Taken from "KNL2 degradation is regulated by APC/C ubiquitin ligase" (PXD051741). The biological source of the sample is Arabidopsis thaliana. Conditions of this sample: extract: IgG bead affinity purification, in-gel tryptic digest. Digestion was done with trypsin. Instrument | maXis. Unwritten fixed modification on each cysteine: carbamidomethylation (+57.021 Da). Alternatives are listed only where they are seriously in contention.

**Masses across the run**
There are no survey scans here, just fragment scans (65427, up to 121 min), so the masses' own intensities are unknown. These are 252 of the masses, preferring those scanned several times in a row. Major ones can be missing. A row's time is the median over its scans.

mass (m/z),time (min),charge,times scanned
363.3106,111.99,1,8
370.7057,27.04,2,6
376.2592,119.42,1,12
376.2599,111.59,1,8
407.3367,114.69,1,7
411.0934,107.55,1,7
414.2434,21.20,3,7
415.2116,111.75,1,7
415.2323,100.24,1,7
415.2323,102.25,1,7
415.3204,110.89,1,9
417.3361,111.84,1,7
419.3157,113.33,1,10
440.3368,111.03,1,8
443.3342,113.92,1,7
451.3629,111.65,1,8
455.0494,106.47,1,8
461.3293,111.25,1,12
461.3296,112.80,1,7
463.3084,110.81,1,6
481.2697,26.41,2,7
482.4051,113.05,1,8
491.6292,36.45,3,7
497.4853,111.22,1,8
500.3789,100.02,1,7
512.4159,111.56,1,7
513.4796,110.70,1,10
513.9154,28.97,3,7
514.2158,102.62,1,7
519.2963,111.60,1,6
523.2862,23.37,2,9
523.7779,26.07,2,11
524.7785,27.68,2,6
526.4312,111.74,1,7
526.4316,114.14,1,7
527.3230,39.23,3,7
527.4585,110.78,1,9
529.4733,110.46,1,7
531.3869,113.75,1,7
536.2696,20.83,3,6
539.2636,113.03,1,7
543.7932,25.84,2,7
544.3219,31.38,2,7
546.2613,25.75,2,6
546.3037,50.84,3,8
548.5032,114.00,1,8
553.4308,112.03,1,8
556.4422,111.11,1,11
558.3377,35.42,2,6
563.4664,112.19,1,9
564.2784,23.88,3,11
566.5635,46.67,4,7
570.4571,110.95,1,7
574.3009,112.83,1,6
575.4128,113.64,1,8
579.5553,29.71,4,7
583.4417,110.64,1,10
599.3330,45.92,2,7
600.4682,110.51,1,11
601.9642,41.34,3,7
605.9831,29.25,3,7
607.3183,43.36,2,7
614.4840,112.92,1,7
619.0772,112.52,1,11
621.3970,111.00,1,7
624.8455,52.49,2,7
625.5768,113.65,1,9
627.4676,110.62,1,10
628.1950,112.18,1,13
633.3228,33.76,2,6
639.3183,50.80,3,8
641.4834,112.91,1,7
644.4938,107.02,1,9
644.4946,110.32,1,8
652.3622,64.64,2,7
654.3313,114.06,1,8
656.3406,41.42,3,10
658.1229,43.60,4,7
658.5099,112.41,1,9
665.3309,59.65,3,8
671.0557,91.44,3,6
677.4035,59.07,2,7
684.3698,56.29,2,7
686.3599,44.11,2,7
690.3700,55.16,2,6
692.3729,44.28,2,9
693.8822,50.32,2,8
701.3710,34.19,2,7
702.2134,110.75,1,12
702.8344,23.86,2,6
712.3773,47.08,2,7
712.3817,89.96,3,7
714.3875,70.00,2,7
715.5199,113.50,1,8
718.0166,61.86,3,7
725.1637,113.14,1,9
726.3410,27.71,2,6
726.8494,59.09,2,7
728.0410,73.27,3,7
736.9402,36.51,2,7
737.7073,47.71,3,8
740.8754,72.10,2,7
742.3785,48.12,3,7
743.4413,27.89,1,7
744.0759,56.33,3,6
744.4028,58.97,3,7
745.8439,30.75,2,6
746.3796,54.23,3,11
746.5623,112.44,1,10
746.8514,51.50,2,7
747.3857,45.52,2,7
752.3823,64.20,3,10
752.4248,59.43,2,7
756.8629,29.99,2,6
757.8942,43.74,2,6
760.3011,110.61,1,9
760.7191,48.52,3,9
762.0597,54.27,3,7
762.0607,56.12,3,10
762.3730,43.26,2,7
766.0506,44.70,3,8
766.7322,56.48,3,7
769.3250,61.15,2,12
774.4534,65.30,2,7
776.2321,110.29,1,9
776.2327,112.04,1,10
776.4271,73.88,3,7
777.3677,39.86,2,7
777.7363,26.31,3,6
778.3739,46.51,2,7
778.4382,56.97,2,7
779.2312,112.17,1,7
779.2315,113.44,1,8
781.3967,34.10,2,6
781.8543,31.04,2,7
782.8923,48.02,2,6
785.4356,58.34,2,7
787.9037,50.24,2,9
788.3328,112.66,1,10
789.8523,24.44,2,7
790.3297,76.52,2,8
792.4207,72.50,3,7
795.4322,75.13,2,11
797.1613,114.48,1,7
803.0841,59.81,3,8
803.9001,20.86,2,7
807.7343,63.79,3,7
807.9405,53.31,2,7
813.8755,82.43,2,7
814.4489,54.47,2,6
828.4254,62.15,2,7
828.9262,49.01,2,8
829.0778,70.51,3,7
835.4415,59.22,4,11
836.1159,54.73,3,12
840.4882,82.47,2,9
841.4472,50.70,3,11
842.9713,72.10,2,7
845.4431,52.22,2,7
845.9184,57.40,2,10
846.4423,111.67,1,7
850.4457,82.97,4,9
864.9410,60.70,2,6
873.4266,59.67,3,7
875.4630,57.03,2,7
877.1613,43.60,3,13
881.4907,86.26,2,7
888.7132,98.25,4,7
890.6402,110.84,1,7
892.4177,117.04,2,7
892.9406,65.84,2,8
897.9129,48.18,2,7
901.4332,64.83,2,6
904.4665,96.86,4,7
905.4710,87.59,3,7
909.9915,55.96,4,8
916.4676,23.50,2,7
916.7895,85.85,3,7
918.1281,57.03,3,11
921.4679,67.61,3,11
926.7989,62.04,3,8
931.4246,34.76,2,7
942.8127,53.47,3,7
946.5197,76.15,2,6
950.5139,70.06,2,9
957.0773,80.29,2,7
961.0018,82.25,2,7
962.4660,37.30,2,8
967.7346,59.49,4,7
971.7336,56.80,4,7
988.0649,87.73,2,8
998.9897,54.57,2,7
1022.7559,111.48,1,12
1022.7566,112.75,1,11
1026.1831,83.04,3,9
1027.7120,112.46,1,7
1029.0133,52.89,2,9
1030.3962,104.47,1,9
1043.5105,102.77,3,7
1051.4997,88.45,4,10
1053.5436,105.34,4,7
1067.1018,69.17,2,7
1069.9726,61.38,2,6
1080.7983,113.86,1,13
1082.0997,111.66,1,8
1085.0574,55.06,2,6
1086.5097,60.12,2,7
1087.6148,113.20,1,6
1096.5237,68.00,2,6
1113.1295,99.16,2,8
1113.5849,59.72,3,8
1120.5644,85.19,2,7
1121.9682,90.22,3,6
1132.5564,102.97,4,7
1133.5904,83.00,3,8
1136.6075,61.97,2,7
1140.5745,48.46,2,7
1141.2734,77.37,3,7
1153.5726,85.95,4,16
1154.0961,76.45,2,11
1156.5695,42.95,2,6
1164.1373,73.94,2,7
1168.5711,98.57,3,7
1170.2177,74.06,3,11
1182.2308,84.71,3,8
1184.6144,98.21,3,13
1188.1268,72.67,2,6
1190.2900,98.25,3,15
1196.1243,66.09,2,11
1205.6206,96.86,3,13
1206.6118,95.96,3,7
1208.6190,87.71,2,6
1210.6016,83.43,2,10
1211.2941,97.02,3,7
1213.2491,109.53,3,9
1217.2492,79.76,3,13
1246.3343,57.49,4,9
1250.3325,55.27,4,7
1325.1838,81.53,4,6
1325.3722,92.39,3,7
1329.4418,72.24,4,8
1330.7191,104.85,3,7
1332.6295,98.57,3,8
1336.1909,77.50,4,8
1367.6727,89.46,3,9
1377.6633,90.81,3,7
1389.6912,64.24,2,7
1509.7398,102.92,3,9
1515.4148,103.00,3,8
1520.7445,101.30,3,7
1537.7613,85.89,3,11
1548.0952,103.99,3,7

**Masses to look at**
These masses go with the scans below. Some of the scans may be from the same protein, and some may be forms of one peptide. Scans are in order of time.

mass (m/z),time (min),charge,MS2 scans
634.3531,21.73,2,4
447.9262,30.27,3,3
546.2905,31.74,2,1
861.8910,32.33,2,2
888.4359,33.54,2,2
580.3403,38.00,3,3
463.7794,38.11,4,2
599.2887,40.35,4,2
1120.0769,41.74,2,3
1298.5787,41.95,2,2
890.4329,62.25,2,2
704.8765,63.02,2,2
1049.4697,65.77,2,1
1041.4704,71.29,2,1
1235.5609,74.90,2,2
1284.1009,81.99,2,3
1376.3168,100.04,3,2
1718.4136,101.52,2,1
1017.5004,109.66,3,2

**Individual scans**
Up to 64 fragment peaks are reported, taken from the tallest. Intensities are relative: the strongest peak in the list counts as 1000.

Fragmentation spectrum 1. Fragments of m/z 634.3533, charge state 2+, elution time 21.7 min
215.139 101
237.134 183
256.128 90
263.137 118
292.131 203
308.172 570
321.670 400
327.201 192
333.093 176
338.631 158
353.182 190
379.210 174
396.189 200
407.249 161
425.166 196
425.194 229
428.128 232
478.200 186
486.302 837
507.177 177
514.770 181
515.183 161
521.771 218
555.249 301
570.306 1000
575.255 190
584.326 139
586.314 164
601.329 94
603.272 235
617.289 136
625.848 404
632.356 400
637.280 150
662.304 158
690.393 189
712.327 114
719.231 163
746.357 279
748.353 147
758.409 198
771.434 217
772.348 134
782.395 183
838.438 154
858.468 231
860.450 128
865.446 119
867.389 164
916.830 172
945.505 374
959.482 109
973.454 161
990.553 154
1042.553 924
Matched peaks: 486.302 is y4, 521.771 is y10^2, 570.306 is y11^2, 601.329 is y5, 625.848 is p-17^2, 771.434 is y7, 782.395 is b8, 858.468 is y8, 865.446 is b9-18, 945.505 is y9, 1042.553 is y10
Hits:
1. KPPSSVADTPLR, 99%
Protein: Similarity to transcription regulator (Q9FK48)

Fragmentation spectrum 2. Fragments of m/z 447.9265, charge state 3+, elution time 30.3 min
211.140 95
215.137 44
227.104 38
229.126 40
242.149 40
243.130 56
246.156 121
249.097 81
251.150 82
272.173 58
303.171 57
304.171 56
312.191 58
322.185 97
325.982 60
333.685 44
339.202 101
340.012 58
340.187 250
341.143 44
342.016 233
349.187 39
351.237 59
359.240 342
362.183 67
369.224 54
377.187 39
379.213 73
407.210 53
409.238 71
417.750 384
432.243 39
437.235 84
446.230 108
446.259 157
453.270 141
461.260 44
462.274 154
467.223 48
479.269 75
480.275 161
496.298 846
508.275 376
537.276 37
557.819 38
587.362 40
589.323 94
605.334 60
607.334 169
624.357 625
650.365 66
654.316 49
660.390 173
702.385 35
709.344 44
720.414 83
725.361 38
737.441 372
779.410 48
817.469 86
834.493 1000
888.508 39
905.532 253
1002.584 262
Matched peaks: 227.104 is internal EP, 229.126 is y2-17, 242.149 is internal IQ, 246.156 is y2, 251.150 is internal HL, 304.171 is y5-17^2, 312.191 is a3, 322.185 is internal HLA, 339.202 is internal PIQ, 340.187 is b3, 359.240 is y3, 369.224 is y6^2, 409.238 is y7-17^2, 417.750 is y7^2, 437.235 is b4, 453.270 is y8^2, 479.269 is y4-17, 496.298 is y4, 508.275 is b5, 605.334 is b6, 607.334 is y5-17, 624.357 is y5, 720.414 is y6-17, 737.441 is y6, 817.469 is y7-17, 834.493 is y7, 888.508 is y8-17, 905.532 is y8, 1002.584 is y9
Hits:
1. PLEPAPIQHLAR, 99%
Protein: 110 kDa U5 small nuclear ribonucleoprotein component CLO (CLO, Q9LNC5) (or a close relative)

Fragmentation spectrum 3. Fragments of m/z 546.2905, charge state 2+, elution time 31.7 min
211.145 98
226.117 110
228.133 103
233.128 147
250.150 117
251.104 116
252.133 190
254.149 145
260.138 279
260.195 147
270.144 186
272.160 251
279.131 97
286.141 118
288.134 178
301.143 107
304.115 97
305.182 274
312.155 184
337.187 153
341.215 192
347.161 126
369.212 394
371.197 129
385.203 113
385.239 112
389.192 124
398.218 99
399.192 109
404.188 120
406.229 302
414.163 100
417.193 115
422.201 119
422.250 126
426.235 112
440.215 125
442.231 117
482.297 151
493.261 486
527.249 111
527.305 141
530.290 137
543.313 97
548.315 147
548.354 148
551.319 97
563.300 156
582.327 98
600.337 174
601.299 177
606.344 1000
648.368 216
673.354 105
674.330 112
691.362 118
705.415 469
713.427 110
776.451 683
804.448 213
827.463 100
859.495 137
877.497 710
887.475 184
Matched peaks: 260.138 is a2, 260.195 is y2, 288.134 is b2, 563.300 is y5, 673.354 is y6-18, 674.330 is y6-17, 691.362 is y6, 804.448 is y7
Hits:
1. TWIQSSEIK, 75%
Protein: Similarity to transcription regulator (Q9FK48), if the peptide is right

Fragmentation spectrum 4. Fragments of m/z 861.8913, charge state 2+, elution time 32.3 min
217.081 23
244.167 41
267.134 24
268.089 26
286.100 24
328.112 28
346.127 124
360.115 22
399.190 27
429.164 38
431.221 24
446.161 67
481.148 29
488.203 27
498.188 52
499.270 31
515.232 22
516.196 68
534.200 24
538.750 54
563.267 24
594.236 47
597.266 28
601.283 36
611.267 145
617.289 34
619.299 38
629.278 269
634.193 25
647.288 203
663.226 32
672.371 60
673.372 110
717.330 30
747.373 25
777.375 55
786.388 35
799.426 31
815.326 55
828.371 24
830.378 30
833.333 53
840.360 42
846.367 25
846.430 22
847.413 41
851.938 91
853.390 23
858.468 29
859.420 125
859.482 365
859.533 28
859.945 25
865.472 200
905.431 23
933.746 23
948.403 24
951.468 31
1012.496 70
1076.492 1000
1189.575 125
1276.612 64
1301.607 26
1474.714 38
Matched peaks: 217.081 is internal DT, 244.167 is y2, 328.112 is b3-18, 346.127 is b3, 429.164 is b4-18, 516.196 is b5-18, 534.200 is b5, 538.750 is y10^2, 629.278 is b6-18, 647.288 is b6, 777.375 is y7, 853.390 is p-17^2, 1012.496 is y10-64, 1076.492 is y10, 1189.575 is y11, 1276.612 is y12
Hits:
1. TEDTSLPDSSAEM(ox)VPK, 90%
Protein: Similarity to transcription regulator (Q9FK48)

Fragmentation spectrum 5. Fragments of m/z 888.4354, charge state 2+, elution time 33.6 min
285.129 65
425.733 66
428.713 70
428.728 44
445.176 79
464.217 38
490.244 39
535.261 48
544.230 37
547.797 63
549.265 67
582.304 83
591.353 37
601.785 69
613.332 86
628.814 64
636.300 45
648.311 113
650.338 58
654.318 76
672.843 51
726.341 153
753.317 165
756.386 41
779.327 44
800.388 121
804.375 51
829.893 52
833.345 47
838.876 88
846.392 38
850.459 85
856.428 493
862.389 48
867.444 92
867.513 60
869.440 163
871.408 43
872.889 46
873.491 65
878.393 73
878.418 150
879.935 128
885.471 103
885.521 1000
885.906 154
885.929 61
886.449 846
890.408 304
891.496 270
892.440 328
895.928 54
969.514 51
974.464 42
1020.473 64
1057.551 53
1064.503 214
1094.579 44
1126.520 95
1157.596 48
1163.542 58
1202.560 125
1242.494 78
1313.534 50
Matched peaks: -
Hits: none found

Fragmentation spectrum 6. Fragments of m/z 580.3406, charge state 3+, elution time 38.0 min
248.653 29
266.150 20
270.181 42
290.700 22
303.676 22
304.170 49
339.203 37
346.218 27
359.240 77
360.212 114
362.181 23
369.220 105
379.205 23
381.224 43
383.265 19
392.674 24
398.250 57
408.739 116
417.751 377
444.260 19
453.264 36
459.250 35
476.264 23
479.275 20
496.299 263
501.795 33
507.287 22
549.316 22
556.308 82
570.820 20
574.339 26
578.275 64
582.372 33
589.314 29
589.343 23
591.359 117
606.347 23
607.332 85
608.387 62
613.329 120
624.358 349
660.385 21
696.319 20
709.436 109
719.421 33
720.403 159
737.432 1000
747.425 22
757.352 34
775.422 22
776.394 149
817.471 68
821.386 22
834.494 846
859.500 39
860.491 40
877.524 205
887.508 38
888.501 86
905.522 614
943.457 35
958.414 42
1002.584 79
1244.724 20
Relative to scan 2, the neutral mass is about 397.24 Da heavier. Shared peaks include that scan's y3, y4 and y5. Shifted by that mass: scan 2's b3 to 737.432 (b6 here), b4 to 834.494 (b7 here), b5 to 905.522 (b8 here), b6 to 1002.584 (b9 here).
Matched peaks: 248.653 is y4^2, 266.150 is internal PAP, 304.170 is y5-17^2, 339.203 is internal PIQ, 359.240 is y3, 360.212 is b6-18^2, 369.220 is b6^2, 381.224 is b3-17, 398.250 is b3, 408.739 is b7-18^2, 417.751 is b7^2, 444.260 is b8-18^2, 453.264 is b8^2, 476.264 is internal PIQH, 479.275 is y4-17, 496.299 is y4, 501.795 is b9^2, 574.339 is p-18^3, 589.343 is internal PIQHL, 591.359 is b5-17, 607.332 is y5-17, 608.387 is b5, 624.358 is y5, 660.385 is internal PIQHLA, 709.436 is a6, 719.421 is b6-18, 720.403 is b6-17, 737.432 is b6, 747.425 is b13^2, 817.471 is b7-17, 834.494 is b7, 877.524 is a8, 887.508 is b8-18, 888.501 is b8-17, 905.522 is b8, 1002.584 is b9, 1244.724 is y11
Hits:
1. QLRPLEPAPIQHLAR, 99%
Protein: 110 kDa U5 small nuclear ribonucleoprotein component CLO (CLO, Q9LNC5) (or a close relative)

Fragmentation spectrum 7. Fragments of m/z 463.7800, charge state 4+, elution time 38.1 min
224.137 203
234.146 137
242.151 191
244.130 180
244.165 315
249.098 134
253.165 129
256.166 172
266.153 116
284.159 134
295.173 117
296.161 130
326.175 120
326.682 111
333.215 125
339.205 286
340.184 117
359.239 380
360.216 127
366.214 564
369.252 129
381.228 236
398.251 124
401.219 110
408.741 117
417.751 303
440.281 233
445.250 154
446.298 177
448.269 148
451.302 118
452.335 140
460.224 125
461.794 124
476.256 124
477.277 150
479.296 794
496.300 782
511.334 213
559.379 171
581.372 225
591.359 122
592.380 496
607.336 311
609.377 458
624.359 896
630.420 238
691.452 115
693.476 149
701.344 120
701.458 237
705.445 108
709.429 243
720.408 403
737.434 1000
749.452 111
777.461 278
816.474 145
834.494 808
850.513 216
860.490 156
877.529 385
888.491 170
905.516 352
Relative to scan 6, the neutral mass is about 113.09 Da heavier. Shared peaks include that scan's y3, y4 and y5. Shifted by that mass: scan 6's b3 to 511.334 (b4 here), b6 to 850.513 (b7 here).
Matched peaks: 224.137 is b2-18, 242.151 is b2, 339.205 is internal PIQ, 340.184 is internal PLE, 359.239 is y3, 398.251 is internal QLR, 417.751 is y7^2, 496.300 is y4, 511.334 is b4, 591.359 is b5-17, 607.336 is y5-17, 624.359 is y5, 720.408 is y6-17, 737.434 is y6, 834.494 is y7, 850.513 is b7, 888.491 is y8-17, 905.516 is y8
Hits:
1. IQLRPLEPAPIQHLAR, 99%
Protein: 110 kDa U5 small nuclear ribonucleoprotein component CLO (CLO, Q9LNC5) (or a close relative)

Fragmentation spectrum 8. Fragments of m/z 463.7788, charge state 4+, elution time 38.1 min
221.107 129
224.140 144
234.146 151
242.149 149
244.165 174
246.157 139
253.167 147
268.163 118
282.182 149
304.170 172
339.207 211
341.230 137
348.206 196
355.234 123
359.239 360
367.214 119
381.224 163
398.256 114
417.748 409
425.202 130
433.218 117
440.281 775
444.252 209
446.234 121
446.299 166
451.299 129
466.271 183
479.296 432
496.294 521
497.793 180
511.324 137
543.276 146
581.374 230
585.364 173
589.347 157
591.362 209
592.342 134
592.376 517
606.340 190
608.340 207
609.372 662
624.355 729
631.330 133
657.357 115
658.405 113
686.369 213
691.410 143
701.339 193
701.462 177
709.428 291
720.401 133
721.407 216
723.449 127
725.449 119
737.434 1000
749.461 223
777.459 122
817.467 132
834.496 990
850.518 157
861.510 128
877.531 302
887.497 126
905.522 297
The same precursor as scan 7 and at about the same time. Shared peaks include that scan's b7, y3, y4, y5, y6, y7, y7^2 and y8.
Matched peaks: 224.140 is b2-18, 242.149 is b2, 246.157 is y2, 282.182 is internal API, 304.170 is y5-17^2, 341.230 is y3-18, 355.234 is b3, 359.239 is y3, 417.748 is y7^2, 496.294 is y4, 589.347 is internal PIQHL, 591.362 is b5-17, 624.355 is y5, 720.401 is y6-17, 737.434 is y6, 817.467 is y7-17, 834.496 is y7, 850.518 is b7, 861.510 is y15-17^2, 905.522 is y8
Hits:
1. IQLRPLEPAPIQHLAR, 99%
Protein: 110 kDa U5 small nuclear ribonucleoprotein component CLO (CLO, Q9LNC5) (or a close relative)

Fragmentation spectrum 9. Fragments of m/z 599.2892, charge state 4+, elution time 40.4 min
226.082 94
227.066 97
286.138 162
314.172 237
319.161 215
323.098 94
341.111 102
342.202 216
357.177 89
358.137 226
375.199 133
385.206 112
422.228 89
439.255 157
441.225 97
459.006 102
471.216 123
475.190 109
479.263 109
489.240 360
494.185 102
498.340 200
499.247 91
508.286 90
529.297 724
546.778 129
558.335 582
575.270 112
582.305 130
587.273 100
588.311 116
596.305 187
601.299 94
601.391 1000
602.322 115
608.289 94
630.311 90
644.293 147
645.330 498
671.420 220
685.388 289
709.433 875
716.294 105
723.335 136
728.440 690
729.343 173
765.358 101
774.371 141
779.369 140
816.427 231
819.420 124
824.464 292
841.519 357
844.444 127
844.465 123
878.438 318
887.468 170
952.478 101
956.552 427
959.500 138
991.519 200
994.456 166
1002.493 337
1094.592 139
Matched peaks: 375.199 is y3, 439.255 is b4, 489.240 is y4, 588.311 is y5, 644.293 is b11^2, 645.330 is y6, 729.343 is b13^2, 774.371 is y7, 994.456 is y9
Hits:
1. PVLETHGWDHDIGYEGVNAER, 90%
Protein: Translocase of chloroplast 132, chloroplastic (TOC132, Q9SLF3) (or a close relative)

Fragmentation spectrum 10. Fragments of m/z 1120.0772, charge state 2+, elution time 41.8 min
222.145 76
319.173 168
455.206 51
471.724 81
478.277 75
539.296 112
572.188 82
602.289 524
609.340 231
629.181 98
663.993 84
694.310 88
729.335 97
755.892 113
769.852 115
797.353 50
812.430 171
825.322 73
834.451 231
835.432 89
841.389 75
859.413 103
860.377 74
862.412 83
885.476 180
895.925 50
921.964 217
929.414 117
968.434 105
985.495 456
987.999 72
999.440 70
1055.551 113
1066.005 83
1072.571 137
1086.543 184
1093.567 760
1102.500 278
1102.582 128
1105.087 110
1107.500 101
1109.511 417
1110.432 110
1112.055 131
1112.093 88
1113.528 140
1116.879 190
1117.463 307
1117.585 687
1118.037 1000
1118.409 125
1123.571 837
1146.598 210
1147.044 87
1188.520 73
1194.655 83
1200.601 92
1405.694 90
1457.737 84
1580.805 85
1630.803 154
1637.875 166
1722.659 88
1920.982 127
Matched peaks: 319.173 is y3, 602.289 is y6, 609.340 is b6, 812.430 is y8, 834.451 is b8, 985.495 is y19^2, 1093.567 is y11, 1146.598 is b11, 1405.694 is y14, 1630.803 is y16, 1637.875 is b16, 1920.982 is b19
Hits:
1. VGIPNQPQPSQPPSPIPAN(deam)GSR, 85%
Protein: Similarity to transcription regulator (Q9FK48)

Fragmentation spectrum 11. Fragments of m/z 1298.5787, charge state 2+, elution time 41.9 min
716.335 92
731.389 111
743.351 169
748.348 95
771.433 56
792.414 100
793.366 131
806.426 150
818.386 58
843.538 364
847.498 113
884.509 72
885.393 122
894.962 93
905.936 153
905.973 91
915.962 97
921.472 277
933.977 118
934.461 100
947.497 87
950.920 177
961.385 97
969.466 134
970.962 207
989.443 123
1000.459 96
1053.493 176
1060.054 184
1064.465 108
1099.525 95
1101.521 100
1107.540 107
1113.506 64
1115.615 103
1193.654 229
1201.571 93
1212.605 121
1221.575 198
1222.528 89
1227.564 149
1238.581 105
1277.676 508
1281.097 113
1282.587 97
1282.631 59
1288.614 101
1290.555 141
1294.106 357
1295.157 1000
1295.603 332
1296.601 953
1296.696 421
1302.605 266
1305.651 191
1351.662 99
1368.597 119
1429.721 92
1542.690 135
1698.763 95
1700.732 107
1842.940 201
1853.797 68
Matched peaks: 743.351 is b7, 1000.459 is b9, 1053.493 is y9, 1099.525 is b10, 1222.528 is y11-17, 1368.597 is y12, 1853.797 is y16
Hits:
1. VDGIQTEQEVEEGEGTTENQFEK, 60%
Protein: Translocase of chloroplast 132, chloroplastic (TOC132, Q9SLF3), if the peptide is right

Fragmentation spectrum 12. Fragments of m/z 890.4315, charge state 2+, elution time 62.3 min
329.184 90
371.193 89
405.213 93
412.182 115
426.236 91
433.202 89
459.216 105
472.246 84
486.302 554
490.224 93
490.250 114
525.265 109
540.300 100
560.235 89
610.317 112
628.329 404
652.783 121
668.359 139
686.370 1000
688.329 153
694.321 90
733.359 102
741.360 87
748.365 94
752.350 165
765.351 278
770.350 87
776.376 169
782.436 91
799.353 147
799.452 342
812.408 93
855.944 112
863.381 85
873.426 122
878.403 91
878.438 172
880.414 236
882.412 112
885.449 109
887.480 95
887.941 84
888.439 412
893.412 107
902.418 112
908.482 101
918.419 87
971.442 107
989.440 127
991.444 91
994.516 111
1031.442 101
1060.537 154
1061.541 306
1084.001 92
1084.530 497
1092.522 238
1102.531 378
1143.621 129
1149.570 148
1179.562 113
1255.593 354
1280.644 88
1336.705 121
Matched peaks: 433.202 is y3, 525.265 is b6, 688.329 is b7, 694.321 is y5, 765.351 is y6, 776.376 is y14^2, 878.438 is y7, 902.418 is b9, 1092.522 is y9, 1255.593 is y10
Hits:
1. IDGPAAYDVLANFEER, 90%
Protein: Phospholipase D gamma 1 (PLDGAMMA1, Q9T053) (or a close relative)

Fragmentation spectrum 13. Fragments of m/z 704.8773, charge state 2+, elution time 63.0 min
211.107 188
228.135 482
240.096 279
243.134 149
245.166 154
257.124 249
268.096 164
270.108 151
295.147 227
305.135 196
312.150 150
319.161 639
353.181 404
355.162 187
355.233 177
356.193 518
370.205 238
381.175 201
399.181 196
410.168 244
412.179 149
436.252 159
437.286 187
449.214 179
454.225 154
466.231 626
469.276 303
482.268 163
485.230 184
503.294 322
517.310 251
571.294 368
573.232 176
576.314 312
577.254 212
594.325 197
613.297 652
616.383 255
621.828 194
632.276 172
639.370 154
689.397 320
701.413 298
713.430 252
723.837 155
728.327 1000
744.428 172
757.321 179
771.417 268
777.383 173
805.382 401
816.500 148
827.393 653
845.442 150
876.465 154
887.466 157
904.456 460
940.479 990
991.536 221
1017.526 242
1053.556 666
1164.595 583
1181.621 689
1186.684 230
Matched peaks: 211.107 is b2-17, 228.135 is b2, 257.124 is internal QQ, 319.161 is y3, 355.233 is internal QLL, 356.193 is b3, 410.168 is internal DFF, 466.231 is y4, 469.276 is b4, 613.297 is y5, 728.327 is y6, 827.393 is y7, 940.479 is y8, 1053.556 is y9, 1164.595 is y10-17, 1181.621 is y10
Hits:
1. VQQLLVDFFN(deam)GK, 95%
Protein: Heat shock 70 kDa protein 3 (HSP70-3, O65719)

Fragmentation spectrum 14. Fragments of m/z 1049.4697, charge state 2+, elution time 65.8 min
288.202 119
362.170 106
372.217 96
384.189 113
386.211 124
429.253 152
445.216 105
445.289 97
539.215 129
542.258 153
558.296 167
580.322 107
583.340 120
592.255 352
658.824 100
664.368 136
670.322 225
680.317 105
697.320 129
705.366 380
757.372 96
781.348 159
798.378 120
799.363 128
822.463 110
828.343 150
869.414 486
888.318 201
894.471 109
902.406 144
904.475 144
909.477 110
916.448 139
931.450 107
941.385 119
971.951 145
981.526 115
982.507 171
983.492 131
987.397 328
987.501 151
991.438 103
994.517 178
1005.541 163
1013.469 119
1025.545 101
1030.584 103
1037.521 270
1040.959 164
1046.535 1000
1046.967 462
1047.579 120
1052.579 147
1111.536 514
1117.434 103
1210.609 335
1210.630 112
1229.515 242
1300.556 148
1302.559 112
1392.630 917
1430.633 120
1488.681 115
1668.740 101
Matched peaks: 384.189 is y3, 539.215 is b4, 542.258 is y5, 670.322 is y6, 781.348 is y7-17, 798.378 is y7, 869.414 is y8, 888.318 is b7, 902.406 is y16^2, 982.507 is y9, 987.397 is b8, 1040.959 is p-17^2, 1111.536 is y10, 1210.609 is y11, 1229.515 is b10, 1300.556 is b11, 1488.681 is y13
Hits:
1. FFDEAMM(ox)VELAQQTGDLH, 70%
2. FFDEAM(ox)MVELAQQTGDLH, 30%
Protein: 110 kDa U5 small nuclear ribonucleoprotein component CLO (CLO, Q9LNC5) (or a close relative)

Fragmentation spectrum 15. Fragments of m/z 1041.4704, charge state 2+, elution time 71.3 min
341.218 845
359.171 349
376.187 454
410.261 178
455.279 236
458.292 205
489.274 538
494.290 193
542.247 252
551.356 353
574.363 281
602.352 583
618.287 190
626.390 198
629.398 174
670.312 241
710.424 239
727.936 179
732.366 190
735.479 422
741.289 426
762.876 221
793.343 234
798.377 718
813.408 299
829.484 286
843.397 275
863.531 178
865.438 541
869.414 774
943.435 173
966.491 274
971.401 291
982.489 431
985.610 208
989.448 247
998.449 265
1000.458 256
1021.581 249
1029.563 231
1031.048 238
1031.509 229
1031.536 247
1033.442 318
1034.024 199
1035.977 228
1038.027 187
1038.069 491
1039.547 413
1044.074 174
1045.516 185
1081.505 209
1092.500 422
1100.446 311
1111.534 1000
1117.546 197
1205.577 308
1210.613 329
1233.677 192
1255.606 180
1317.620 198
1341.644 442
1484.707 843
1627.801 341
Matched peaks: 542.247 is y5, 670.312 is y6, 741.289 is b6, 798.377 is y7, 869.414 is y8, 971.401 is b8, 982.489 is y9, 1100.446 is b9, 1111.534 is y10, 1210.613 is y11, 1341.644 is y12
Hits:
1. FFDEAMMVELAQQTGDLH, 90%
Protein: 110 kDa U5 small nuclear ribonucleoprotein component CLO (CLO, Q9LNC5) (or a close relative)

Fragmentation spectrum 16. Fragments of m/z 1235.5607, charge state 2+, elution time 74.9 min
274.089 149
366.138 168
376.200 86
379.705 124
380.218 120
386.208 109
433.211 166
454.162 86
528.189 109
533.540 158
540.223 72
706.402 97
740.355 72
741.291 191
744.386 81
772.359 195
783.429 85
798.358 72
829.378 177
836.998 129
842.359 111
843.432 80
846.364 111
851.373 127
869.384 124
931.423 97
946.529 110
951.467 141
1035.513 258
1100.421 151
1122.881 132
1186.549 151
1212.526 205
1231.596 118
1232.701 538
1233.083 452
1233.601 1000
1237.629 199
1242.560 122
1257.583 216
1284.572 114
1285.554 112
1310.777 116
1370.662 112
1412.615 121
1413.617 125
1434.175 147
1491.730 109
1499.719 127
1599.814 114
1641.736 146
Matched peaks: 741.291 is b6, 772.359 is y6, 829.378 is y7, 1100.421 is b9, 1186.549 is y10, 1257.583 is y11, 1284.572 is b11, 1370.662 is y12, 1412.615 is b12, 1413.617 is b12 13C, 1499.719 is y13, 1641.736 is b14
Hits:
1. FFDEAMMVELAQQTGDLHLQM(ox), 45%
2. FFDEAMMVELAQQTGDLH(ox)LQM, 35%
Protein: 110 kDa U5 small nuclear ribonucleoprotein component CLO (CLO, Q9LNC5) (or a close relative)

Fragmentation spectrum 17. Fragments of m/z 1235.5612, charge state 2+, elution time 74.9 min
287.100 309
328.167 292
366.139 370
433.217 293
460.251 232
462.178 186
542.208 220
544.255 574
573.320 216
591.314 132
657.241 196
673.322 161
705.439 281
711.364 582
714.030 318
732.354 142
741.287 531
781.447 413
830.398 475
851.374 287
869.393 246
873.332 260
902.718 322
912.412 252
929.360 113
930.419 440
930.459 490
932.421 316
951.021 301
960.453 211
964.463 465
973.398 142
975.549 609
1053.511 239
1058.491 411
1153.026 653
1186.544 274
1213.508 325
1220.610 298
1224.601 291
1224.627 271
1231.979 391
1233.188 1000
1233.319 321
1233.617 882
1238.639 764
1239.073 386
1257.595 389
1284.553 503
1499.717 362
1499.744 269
Compared with scan 15, the neutral mass is about 388.18 Da heavier. Recurring here: that scan's b6. Shifted by that mass: that scan's y5 to 930.419 (y8 here), y6 to 1058.491 (y9 here), y7 to 1186.544 (y10 here), y8 to 1257.595 (y11 here), y10 to 1499.717 (y13 here).
Matched peaks: 544.255 is y4, 741.287 is b6, 912.412 is y8-18, 930.419 is y8, 1058.491 is y9, 1153.026 is b20^2, 1186.544 is y10, 1213.508 is b10, 1257.595 is y11, 1284.553 is b11, 1499.717 is y13
Hits:
1. FFDEAMMVELAQQTGDLHLQM(ox), 70%
2. FFDEAMMVELAQQTGDLH(ox)LQM, 20%
Protein: 110 kDa U5 small nuclear ribonucleoprotein component CLO (CLO, Q9LNC5) (or a close relative)

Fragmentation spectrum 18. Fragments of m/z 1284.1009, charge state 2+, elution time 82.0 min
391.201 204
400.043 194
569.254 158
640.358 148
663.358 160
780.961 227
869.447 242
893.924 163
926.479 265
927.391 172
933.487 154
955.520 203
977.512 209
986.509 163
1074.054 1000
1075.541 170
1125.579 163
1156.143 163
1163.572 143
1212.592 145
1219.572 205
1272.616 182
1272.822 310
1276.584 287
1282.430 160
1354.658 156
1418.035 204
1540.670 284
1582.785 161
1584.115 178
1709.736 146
Matched peaks: 391.201 is y3, 869.447 is y7, 926.479 is y8, 1354.658 is y12, 1540.670 is b13
Hits:
1. FFDEAMMVELAQQTGDLHLQMI, 60%
Protein: 110 kDa U5 small nuclear ribonucleoprotein component CLO (CLO, Q9LNC5) (or a close relative), if the peptide is right

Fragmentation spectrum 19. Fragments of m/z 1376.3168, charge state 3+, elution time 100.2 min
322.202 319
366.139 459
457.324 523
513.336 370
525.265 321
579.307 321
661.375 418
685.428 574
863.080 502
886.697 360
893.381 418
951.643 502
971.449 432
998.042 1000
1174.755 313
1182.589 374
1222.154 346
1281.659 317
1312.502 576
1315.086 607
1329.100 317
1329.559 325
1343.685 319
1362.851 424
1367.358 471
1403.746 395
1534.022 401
Matched peaks: 513.336 is y5, 685.428 is y7, 1312.502 is b11
Hits:
1. NQDDFDEFSDVDELYSTLPLDEVEGLEDLVTAGPLVK, 60%
Protein: Similarity to transcription regulator (Q9FK48), if the peptide is right

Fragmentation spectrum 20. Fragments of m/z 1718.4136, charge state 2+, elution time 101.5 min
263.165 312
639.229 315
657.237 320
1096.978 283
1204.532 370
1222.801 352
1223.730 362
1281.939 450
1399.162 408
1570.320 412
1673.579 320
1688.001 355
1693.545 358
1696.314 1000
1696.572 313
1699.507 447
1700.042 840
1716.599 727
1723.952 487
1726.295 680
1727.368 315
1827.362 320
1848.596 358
Matched peaks: -
Hits: no reliable match

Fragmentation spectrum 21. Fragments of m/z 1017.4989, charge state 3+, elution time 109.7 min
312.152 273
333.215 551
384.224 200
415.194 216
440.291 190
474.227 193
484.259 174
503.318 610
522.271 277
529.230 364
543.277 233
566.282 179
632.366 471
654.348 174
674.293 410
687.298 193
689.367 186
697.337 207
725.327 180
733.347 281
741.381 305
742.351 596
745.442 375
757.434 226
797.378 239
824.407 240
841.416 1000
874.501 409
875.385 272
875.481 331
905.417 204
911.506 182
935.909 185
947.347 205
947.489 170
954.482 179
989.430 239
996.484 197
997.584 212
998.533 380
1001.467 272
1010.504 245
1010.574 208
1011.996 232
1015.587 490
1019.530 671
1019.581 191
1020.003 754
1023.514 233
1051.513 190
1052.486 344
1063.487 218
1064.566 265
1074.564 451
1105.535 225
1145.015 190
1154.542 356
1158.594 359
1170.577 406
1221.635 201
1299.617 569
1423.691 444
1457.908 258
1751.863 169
Matched peaks: 333.215 is y3, 415.194 is b3, 503.318 is y5, 632.366 is y6, 725.327 is b6-17, 742.351 is b6, 745.442 is y7, 841.416 is b7, 1074.564 is y10, 1105.535 is y20^2, 1170.577 is b10, 1221.635 is y11, 1299.617 is b11, 1423.691 is y13, 1751.863 is y16
Hits:
1. DWLNNVVSELESQIDSFEAELEGLSVK, 99%
Protein: Similarity to transcription regulator (Q9FK48)

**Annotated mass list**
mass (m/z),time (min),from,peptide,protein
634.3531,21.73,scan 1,KPPSSVADTPLR,Similarity to transcription regulator (Q9FK48)
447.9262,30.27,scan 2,PLEPAPIQHLAR,CLO (or a close relative)
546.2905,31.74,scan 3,TWIQSSEIK (uncertain),"Similarity to transcription regulator (Q9FK48), if the peptide is right"
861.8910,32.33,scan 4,TEDTSLPDSSAEM(ox)VPK,Similarity to transcription regulator (Q9FK48)
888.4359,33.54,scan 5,unknown,-
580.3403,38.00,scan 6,QLRPLEPAPIQHLAR,CLO (or a close relative)
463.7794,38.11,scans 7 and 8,IQLRPLEPAPIQHLAR,CLO (or a close relative)
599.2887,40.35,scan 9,PVLETHGWDHDIGYEGVNAER,TOC132 (or a close relative)
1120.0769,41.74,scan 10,VGIPNQPQPSQPPSPIPAN(deam)GSR,Similarity to transcription regulator (Q9FK48)
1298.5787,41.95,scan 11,VDGIQTEQEVEEGEGTTENQFEK (uncertain),"TOC132, if the peptide is right"
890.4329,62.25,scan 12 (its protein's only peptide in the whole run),IDGPAAYDVLANFEER,PLDGAMMA1 (or a close relative) (rests on one peptide)
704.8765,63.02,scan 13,VQQLLVDFFN(deam)GK,HSP70-3
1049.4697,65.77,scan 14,FFDEAMM(ox)VELAQQTGDLH (site uncertain),CLO (or a close relative)
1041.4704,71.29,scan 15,FFDEAMMVELAQQTGDLH,CLO (or a close relative)
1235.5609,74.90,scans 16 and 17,FFDEAMMVELAQQTGDLHLQM(ox) (site uncertain),CLO (or a close relative)
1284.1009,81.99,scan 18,FFDEAMMVELAQQTGDLHLQMI (uncertain),"CLO (or a close relative), if the peptide is right"
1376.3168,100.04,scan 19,NQDDFDEFSDVDELYSTLPLDEVEGLEDLVTAGPLVK (uncertain),"Similarity to transcription regulator (Q9FK48), if the peptide is right"
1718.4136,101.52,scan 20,unknown,-
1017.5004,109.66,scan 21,DWLNNVVSELESQIDSFEAELEGLSVK,Similarity to transcription regulator (Q9FK48)

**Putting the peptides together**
- Scans 1, 4, 10 and 21: 4 peptides of Similarity to transcription regulator (Q9FK48). These scans cover residues 133-159, 282-297, 368-379 and 384-405 of its 889 residues. Scans 3 and 19 may belong here too.
- Scans 2, 6, 7, 8, 14, 15, 16 and 17: 5 peptides of 110 kDa U5 small nuclear ribonucleoprotein component CLO (CLO, Q9LNC5). These scans cover residues 930-945 and 966-986 of its 987 residues. Each could also come from a close relative. Scan 18 may belong here too.